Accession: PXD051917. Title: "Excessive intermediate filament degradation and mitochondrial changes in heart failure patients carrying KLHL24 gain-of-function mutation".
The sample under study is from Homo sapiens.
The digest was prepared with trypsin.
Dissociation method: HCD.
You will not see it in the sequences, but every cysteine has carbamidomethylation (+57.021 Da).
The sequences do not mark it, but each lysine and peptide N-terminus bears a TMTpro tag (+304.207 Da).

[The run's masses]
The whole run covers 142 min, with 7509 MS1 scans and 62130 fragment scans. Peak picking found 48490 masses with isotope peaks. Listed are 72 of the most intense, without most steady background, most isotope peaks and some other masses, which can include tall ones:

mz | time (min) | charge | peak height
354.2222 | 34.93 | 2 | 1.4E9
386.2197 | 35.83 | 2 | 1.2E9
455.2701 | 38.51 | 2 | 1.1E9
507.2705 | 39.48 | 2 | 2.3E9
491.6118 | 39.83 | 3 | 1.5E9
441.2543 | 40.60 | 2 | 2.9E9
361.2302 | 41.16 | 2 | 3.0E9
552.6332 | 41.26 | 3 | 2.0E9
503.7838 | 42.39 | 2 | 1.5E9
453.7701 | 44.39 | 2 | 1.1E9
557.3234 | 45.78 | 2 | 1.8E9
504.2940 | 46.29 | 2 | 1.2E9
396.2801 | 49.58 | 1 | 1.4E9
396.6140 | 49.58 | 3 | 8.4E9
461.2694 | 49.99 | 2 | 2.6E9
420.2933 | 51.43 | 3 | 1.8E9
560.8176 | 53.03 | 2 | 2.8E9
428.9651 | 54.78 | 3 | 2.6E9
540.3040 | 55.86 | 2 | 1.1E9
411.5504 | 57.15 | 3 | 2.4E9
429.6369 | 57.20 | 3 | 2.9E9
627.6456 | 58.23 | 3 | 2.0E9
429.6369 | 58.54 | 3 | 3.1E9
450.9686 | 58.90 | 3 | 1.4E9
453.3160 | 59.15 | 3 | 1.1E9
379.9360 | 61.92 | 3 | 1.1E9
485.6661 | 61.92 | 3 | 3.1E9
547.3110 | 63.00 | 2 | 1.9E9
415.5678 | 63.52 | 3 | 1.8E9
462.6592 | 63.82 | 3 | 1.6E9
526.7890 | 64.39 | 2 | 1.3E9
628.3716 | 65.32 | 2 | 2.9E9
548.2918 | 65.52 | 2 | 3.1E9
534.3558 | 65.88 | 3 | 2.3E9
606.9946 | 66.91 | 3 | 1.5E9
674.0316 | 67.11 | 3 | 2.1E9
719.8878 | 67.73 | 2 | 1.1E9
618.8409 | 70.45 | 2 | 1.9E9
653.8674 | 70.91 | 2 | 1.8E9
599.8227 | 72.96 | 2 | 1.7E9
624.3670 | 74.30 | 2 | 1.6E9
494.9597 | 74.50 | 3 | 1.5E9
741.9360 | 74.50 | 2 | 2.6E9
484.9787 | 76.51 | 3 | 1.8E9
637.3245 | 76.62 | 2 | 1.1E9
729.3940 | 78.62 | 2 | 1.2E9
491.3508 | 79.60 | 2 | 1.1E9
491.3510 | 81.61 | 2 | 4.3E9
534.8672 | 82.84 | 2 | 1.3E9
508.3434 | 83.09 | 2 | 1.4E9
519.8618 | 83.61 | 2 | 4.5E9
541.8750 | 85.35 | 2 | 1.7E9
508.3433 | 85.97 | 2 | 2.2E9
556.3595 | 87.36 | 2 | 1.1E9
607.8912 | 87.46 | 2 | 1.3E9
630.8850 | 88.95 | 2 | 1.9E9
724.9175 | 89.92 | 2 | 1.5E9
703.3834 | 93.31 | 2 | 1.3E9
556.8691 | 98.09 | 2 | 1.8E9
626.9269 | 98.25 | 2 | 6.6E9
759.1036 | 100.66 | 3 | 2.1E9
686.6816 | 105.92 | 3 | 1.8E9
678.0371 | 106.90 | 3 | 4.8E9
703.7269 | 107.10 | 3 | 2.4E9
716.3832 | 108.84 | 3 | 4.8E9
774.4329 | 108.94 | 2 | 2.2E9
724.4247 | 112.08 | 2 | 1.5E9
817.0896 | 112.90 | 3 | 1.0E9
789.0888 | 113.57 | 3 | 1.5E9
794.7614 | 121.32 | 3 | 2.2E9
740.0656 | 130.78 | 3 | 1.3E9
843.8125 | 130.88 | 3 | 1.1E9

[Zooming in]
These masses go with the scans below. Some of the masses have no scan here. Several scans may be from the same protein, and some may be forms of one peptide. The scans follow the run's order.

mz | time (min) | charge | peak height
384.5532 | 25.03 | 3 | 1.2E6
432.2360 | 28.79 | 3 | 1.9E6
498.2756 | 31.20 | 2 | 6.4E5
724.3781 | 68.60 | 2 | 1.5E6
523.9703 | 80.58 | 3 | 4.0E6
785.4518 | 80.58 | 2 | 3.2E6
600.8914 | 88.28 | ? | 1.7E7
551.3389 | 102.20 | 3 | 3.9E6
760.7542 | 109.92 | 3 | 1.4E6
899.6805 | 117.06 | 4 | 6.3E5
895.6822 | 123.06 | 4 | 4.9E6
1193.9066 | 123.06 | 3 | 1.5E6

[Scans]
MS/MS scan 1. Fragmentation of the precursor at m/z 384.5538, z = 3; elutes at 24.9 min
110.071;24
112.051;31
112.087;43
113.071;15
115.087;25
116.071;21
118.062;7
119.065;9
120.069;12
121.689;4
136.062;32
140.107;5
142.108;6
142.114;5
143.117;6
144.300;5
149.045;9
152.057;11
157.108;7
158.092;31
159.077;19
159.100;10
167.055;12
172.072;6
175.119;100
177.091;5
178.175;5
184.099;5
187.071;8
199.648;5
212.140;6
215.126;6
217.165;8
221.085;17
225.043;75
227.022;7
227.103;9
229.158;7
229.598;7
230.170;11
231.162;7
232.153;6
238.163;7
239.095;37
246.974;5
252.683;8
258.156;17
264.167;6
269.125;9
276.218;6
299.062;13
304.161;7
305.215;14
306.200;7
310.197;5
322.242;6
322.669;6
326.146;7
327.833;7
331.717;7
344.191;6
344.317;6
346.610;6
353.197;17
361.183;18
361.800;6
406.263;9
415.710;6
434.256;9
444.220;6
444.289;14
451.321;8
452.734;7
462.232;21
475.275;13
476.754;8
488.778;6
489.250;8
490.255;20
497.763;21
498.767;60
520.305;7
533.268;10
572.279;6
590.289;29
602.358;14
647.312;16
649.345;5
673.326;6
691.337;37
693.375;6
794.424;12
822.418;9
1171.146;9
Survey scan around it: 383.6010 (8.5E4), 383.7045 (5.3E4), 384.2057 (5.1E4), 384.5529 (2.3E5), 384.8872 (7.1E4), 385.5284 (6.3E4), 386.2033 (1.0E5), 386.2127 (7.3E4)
Explained peaks:
ion	m/z
immonium R-NH3	112.087
y1-H2O+	157.108
y1-NH3+	158.092
y1+	175.119
b1++	231.162
y2+	304.161
whole tag	305.215
b3++	310.197
y3+	361.183
y4-H2O+	444.220
y4+	462.232
y5+	533.268
y6-H2O+	572.279
y6+	590.289
b3-NH3+	602.358
y7-H2O+	673.326
y7+	691.337
Top candidate: RTGATGER (firm, 99%)
Source protein: Kinesin-like protein KIF21A (KIF21A, Q7Z4S6) (or a close relative)

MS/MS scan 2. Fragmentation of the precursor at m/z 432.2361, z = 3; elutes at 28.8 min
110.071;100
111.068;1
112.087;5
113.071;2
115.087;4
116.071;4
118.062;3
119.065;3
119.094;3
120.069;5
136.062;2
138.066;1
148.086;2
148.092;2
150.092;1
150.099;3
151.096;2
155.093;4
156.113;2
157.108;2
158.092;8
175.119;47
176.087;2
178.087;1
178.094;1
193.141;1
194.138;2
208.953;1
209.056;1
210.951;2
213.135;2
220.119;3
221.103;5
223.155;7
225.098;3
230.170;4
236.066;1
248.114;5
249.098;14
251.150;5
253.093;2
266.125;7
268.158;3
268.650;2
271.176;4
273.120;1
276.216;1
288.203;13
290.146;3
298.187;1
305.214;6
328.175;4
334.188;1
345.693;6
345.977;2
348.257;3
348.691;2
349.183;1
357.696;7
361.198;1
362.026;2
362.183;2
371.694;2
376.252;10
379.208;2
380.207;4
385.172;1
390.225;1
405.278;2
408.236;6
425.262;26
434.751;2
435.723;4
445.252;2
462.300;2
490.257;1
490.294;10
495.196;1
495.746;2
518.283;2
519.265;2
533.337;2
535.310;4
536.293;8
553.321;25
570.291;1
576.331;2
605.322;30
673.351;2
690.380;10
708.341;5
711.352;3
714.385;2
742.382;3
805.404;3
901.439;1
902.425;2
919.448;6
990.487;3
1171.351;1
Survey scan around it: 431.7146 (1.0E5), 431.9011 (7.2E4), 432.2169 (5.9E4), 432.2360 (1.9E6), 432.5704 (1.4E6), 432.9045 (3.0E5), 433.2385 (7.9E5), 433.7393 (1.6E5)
Explained peaks:
ion	m/z
immonium H	110.071
immonium R-NH3	112.087
y1-H2O+	157.108
y1-NH3+	158.092
y1+	175.119
y3++	213.135
int HI-CO	223.155
int DH-CO	225.098
int HI	251.150
int DH	253.093
int HQ	266.125
y4-NH3++	268.650
y2-NH3+	271.176
y2+	288.203
whole tag	305.214
y5++	345.693
a1+	348.257
b4++	371.694
b1+	376.252
int QHI	379.208
y3-NH3+	408.236
y3+	425.262
b5++	435.723
a2+	462.300
b2+	490.294
int NDHQ	495.196
y4-H2O+	535.310
y4-NH3+	536.293
y4+	553.321
b3+	605.322
y5-NH3+	673.351
y5+	690.380
a4+	714.385
b4+	742.382
y6+	805.404
y7-H2O+	901.439
y7-NH3+	902.425
y7+	919.448
Top candidate: ANDHQHIR (firm, 99%)
Source protein: Galactose-1-phosphate uridylyltransferase (GALT, P07902)

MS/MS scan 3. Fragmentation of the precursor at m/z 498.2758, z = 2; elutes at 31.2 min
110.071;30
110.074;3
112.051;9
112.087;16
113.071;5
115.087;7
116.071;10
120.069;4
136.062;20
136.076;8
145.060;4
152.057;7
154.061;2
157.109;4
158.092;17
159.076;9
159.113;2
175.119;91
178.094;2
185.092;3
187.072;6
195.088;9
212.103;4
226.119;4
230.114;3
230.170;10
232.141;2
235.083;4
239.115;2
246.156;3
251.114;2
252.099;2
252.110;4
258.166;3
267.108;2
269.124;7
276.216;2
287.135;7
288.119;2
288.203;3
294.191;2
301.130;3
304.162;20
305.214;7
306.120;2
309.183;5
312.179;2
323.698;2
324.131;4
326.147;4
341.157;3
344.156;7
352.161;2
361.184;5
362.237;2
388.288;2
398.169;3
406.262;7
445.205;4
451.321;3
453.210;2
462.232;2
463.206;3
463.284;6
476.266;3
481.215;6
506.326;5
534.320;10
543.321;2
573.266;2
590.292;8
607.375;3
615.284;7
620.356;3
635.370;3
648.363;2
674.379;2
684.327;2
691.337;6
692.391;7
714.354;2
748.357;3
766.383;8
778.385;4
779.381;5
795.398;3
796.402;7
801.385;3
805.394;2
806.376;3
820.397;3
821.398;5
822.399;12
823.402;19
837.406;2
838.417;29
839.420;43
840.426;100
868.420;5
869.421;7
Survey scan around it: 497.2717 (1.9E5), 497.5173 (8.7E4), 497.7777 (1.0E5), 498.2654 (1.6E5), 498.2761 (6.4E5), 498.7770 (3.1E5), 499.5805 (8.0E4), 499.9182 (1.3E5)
Relative to scan 1, this peptide measures about 156.10 Da lighter. Shared peaks include that scan's y1+, y2+, y3+, y4+ and y6+.
Explained peaks:
ion	m/z
immonium R-NH3	112.087
y1-H2O+	157.109
y1-NH3+	158.092
y1+	175.119
int GAT-H2O	212.103
int GAT	230.114
y2-NH3+	287.135
int TGE	288.119
y2+	304.162
whole tag	305.214
y3-NH3+	344.156
y3+	361.184
b1+	406.262
y4-NH3+	445.205
y4+	462.232
b2+	463.284
a3+	506.326
b3+	534.320
y6-NH3+	573.266
y6+	590.292
a4+	607.375
b4+	635.370
b5-H2O+	674.379
b5+	692.391
Top candidate: TGATGER (firm, 99%)
Source protein: Kinesin-like protein KIF21A (KIF21A, Q7Z4S6) (or a close relative)

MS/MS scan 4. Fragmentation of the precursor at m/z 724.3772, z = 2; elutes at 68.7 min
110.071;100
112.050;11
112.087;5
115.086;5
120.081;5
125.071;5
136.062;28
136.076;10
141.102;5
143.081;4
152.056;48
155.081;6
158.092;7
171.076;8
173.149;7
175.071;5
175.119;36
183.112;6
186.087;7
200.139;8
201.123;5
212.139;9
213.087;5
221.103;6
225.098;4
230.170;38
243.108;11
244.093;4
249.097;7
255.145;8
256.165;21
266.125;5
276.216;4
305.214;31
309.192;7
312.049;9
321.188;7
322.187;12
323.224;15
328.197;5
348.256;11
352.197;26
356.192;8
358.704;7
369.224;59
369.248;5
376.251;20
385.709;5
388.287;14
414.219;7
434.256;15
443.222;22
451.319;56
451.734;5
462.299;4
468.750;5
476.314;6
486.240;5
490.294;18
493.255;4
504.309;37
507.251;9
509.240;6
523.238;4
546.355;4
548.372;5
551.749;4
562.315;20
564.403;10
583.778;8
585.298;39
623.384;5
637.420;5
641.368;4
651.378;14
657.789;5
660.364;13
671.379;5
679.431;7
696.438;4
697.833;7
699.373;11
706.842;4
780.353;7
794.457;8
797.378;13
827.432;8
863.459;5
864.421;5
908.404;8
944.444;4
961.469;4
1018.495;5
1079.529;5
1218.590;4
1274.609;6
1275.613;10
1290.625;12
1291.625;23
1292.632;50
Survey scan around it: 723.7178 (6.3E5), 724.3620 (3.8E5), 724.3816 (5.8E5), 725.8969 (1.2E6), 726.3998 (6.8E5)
Explained peaks:
ion	m/z
immonium R-NH3	112.087
immonium F	120.081
y1-NH3+	158.092
y1+	175.119
y2-NH3+	255.145
whole tag	305.214
a1+	348.256
y3-NH3+	352.197
y3+	369.224
b1+	376.251
a2+	476.314
b2+	504.309
y5+	585.298
a3+	623.384
b3+	651.378
y7-NH3+	780.353
y7+	797.378
b5+	863.459
y8+	944.444
b7+	1079.529
Top candidate: AQFPDSEPPR (firm, 99%)
Source protein: Breakpoint cluster region protein (BCR, P11274)

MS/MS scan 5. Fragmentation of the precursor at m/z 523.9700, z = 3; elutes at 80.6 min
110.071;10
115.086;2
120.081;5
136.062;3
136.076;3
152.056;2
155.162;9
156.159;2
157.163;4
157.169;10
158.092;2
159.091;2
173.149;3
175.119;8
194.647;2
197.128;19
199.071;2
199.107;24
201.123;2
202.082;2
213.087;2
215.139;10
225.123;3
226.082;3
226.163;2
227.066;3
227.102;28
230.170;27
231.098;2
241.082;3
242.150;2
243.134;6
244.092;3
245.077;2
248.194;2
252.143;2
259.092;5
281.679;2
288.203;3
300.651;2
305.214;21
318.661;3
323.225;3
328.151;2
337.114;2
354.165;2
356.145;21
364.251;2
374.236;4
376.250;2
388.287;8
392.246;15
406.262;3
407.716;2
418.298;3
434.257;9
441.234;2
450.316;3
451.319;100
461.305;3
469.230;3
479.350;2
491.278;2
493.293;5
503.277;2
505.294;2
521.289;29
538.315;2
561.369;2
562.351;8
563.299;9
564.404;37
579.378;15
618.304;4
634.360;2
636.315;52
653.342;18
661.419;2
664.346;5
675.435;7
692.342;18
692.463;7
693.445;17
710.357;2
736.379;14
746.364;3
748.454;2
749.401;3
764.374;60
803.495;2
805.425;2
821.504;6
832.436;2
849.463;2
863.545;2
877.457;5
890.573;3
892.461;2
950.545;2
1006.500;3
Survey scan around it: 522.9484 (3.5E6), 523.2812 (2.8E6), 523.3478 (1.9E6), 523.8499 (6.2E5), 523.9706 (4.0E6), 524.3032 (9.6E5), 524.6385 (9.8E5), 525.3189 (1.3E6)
Explained peaks:
ion	m/z
int IE-CO	215.139
int IE-H2O	225.123
y1++	226.163
int ED-H2O	227.066
int QI	242.150
int IE	243.134
int DQ	244.092
int ED	245.077
whole tag	305.214
a1+	364.251
b1+	392.246
y1+	451.319
a2+	493.293
b2-H2O+	503.277
b2+	521.289
y2+	564.404
b3-H2O+	618.304
b3+	636.315
y3-H2O+	675.435
y3+	693.445
a4+	736.379
b4-H2O+	746.364
b4+	764.374
a5+	849.463
b5+	877.457
b6+	1006.500
Top candidate: SEDQIELK (firm, 99%)
Source protein: Regulation of nuclear pre-mRNA domain-containing protein 2 (RPRD2, Q5VT52)

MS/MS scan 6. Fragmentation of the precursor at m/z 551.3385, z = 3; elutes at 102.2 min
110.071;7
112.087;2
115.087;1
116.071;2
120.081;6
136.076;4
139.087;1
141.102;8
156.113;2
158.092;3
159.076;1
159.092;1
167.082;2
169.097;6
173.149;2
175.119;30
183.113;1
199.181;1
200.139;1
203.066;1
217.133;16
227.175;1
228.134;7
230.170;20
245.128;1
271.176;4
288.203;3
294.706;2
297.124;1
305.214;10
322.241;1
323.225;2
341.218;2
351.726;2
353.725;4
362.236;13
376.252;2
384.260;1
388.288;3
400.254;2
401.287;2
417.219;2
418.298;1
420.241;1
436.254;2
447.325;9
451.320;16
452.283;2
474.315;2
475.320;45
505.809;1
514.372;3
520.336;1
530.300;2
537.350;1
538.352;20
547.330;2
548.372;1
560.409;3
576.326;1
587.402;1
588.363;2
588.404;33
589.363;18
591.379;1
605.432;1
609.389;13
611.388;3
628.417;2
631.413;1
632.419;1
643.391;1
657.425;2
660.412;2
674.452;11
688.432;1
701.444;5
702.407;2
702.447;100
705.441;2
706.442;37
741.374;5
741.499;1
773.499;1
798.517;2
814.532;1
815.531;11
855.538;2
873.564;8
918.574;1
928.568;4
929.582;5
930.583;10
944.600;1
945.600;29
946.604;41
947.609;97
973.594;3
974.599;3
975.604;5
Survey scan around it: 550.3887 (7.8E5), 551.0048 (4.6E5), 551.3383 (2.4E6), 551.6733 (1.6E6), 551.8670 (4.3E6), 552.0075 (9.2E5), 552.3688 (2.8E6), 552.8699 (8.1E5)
Explained peaks:
ion	m/z
immonium F	120.081
whole tag	305.214
int IIN	341.218
y4++	353.725
b1+	362.236
a2+	447.325
y1+	451.320
b2+	475.320
y2-H2O+	520.336
y2+	538.352
a3+	560.409
b3+	588.404
y3-H2O+	591.379
y3+	609.389
a4+	674.452
y4-H2O+	688.432
b4+	702.447
y4+	706.442
Top candidate: GIINPFPASK (firm, 99%)
Source protein: Kinesin-like protein KIF21A (KIF21A, Q7Z4S6)

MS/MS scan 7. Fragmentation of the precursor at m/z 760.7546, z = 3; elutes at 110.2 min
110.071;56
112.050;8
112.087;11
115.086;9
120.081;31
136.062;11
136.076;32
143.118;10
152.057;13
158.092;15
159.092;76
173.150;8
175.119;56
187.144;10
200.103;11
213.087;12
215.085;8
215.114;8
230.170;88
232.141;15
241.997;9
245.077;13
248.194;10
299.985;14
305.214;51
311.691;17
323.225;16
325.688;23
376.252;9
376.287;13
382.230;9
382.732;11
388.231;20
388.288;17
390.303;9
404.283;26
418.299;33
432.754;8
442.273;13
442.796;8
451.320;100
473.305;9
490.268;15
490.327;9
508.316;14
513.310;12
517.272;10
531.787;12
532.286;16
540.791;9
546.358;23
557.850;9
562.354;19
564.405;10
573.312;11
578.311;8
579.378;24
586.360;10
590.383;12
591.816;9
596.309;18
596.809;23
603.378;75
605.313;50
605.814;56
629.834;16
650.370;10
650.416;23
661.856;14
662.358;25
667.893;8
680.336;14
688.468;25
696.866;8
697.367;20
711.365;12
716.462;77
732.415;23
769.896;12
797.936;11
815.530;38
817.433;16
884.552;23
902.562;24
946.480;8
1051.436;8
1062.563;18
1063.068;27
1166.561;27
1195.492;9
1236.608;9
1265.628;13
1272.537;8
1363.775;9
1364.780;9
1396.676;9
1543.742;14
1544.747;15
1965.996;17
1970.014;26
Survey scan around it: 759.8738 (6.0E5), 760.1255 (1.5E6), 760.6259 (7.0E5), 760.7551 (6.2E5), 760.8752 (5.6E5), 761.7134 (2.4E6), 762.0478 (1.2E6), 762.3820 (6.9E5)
Explained peaks:
ion	m/z
immonium R-NH3	112.087
immonium F	120.081
immonium Y	136.076
y1-NH3+	158.092
y1+	175.119
whole tag	305.214
b2++	442.796
b3++	508.316
b4++	557.850
y5+	573.312
b5++	586.360
b6++	667.893
b7++	732.415
b8++	797.936
y7+	817.433
y8+	946.480
y10+	1166.561
y11+	1265.628
y12+	1396.676
y13+	1543.742
y13+ isotope	1544.747
Top candidate: KFMVGYEMLAQAQR (firm, 99%)
Source protein: Galactose-1-phosphate uridylyltransferase (GALT, P07902)
Likely interfering peptide: HAHLTDTEIMTLVDETNMYEGVGR, 4+, precursor 759.87. Ions: y2+ 232.141, y4+ 388.231, b2+ 513.310, y5+ 517.272, b3+ 650.370, y6+ 680.336

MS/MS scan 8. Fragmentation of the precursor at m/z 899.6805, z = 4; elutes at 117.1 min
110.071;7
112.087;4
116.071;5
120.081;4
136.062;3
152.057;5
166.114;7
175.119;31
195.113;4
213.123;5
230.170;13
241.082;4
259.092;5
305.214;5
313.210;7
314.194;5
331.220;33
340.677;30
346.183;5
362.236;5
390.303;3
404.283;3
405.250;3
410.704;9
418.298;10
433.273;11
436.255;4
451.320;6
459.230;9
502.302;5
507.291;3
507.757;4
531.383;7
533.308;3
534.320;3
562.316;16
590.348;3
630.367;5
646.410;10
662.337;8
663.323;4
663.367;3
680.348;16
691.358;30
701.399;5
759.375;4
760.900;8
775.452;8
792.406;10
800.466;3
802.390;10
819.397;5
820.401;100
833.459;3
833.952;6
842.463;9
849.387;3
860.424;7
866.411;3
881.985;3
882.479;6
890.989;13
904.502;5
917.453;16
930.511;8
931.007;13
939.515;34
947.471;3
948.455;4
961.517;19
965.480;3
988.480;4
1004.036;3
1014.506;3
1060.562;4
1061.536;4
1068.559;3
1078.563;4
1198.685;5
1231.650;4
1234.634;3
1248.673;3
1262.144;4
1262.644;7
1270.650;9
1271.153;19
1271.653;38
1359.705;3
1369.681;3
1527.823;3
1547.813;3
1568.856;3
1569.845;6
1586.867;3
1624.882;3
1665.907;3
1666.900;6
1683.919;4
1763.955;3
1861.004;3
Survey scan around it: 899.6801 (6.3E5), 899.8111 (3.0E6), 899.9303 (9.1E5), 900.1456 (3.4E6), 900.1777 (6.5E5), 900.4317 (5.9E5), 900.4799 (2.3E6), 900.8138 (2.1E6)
Explained peaks:
ion	m/z
immonium H	110.071
immonium R-NH3	112.087
immonium F	120.081
y1+	175.119
whole tag	305.214
a1+	390.303
b1+	418.298
b2+	531.383
b3+	646.410
y6+	759.375
b4+	775.452
y7+	860.424
b5+	904.502
b6+	961.517
y8+	988.480
y12-CH4SO+	1369.681
Top candidate: IIDEEGVESINDMFHENAM[Oxidation]LQTENNNLR (tentative, 60%); or IIDEEGVESINDM[Oxidation]FHENAMLQTENNNLR (speculative, 25%)
Positional isomers that this scan does not fully resolve.
Source protein: Kinesin-like protein KIF21A (KIF21A, Q7Z4S6)
Likely interfering peptide: GAEEEPPPPLQAVLVADSFDRR, 3+, precursor 899.81. Ions: y2+ 331.220, b2+ 433.273, b3+ 562.316, y5+ 680.348, b4+ 691.358, b5+ 820.401, y7+ 866.411, b6+ 917.453, y8+ 965.480, b7+ 1014.506, y9+ 1078.563, y11+ 1248.673, y14+ 1586.867, y15+ 1683.919

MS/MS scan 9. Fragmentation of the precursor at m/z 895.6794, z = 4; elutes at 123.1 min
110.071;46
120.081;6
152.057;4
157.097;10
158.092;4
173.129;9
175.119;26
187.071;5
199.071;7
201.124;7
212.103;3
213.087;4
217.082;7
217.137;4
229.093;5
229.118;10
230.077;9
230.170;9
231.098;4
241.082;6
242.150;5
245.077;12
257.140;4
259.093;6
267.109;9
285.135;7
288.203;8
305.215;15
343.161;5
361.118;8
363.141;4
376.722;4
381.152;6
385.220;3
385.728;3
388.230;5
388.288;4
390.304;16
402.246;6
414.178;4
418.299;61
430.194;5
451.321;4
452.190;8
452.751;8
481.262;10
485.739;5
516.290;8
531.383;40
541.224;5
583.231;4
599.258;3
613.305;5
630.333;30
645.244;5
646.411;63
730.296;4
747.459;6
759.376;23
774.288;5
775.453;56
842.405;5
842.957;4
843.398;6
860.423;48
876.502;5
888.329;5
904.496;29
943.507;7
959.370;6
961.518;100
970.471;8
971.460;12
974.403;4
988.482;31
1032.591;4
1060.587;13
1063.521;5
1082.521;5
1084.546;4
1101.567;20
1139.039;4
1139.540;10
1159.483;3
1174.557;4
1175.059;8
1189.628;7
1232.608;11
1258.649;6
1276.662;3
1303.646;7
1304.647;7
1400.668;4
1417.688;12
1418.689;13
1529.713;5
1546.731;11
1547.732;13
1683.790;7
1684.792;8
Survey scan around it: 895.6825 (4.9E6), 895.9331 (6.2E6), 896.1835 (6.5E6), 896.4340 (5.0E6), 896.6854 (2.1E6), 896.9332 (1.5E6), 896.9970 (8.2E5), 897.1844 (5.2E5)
Explained peaks:
ion	m/z
immonium H	110.071
immonium F	120.081
int GV	157.097
y1-NH3+	158.092
int SI-CO	173.129
y1+	175.119
int EG	187.071
int ES-H2O	199.071
int SI	201.124
int TE-H2O	213.087
int ES	217.082
int NN	229.093
int ID	229.118
int ND	230.077
int TE	231.098
int EE-H2O	241.082
int LQ	242.150
int DE	245.077
int FH-CO	257.140
int EE	259.093
int HE	267.109
int FH	285.135
y2+	288.203
whole tag	305.215
int IND	343.161
int NDM	361.118
int HEN-H2O	363.141
int HEN	381.152
y3-NH3+	385.220
a1+	390.304
y3+	402.246
int FHE	414.178
b1+	418.299
int SIND	430.194
int HENA	452.190
y8-H2O++	485.739
y4+	516.290
b2+	531.383
y5-NH3+	613.305
y5+	630.333
b3+	646.411
a4+	747.459
y6+	759.376
b4+	775.453
y14++	842.405
y7-NH3+	843.398
y7+	860.423
a5+	876.502
b5+	904.496
b6-H2O+	943.507
b6+	961.518
y8-H2O+	970.471
y8-NH3+	971.460
y8+	988.482
a7+	1032.591
b7+	1060.587
y9-NH3+	1084.546
y9+	1101.567
b17++	1139.039
b17++ isotope	1139.540
b18++	1174.557
b18++ isotope	1175.059
b8+	1189.628
y10+	1232.608
b9-H2O+	1258.649
b9+	1276.662
y11+	1303.646
y11+ isotope	1304.647
y12-NH3+	1400.668
y12+	1417.688
y12+ isotope	1418.689
y13-NH3+	1529.713
y13+	1546.731
y13+ isotope	1547.732
y14+	1683.790
y14+ isotope	1684.792
Top candidate: IIDEEGVESINDMFHENAMLQTENNNLR (firm, 99%)
Source protein: Kinesin-like protein KIF21A (KIF21A, Q7Z4S6)

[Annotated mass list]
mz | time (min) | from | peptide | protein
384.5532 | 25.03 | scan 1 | RTGATGER | KIF21A (or a close relative)
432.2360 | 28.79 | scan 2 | ANDHQHIR | GALT
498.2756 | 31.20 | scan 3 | TGATGER | KIF21A (or a close relative)
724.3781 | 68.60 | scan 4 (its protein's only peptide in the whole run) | AQFPDSEPPR | BCR (rests on one peptide)
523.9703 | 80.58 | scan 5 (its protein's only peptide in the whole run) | SEDQIELK | RPRD2 (rests on one peptide)
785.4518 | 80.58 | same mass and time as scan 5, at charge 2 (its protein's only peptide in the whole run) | SEDQIELK | RPRD2 (rests on one peptide)
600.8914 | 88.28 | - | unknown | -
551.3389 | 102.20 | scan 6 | GIINPFPASK | KIF21A
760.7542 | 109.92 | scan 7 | KFMVGYEMLAQAQR | GALT
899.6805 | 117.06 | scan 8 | IIDEEGVESINDMFHENAM[Oxidation]LQTENNNLR (site uncertain) | KIF21A
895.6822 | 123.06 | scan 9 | IIDEEGVESINDMFHENAMLQTENNNLR | KIF21A
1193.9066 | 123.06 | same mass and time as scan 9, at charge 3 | IIDEEGVESINDMFHENAMLQTENNNLR | KIF21A

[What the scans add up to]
- Scans 1, 3, 6, 8 and 9: 4 peptides of Kinesin-like protein KIF21A (KIF21A, Q7Z4S6). These scans cover residues 283-290, 409-436 and 1321-1330 of its 1674 residues. 2 of the peptides could also come from a close relative.
- Scans 2 and 7: 2 peptides of Galactose-1-phosphate uridylyltransferase (GALT, P07902). These scans cover residues 26-33 and 334-347 of its 379 residues.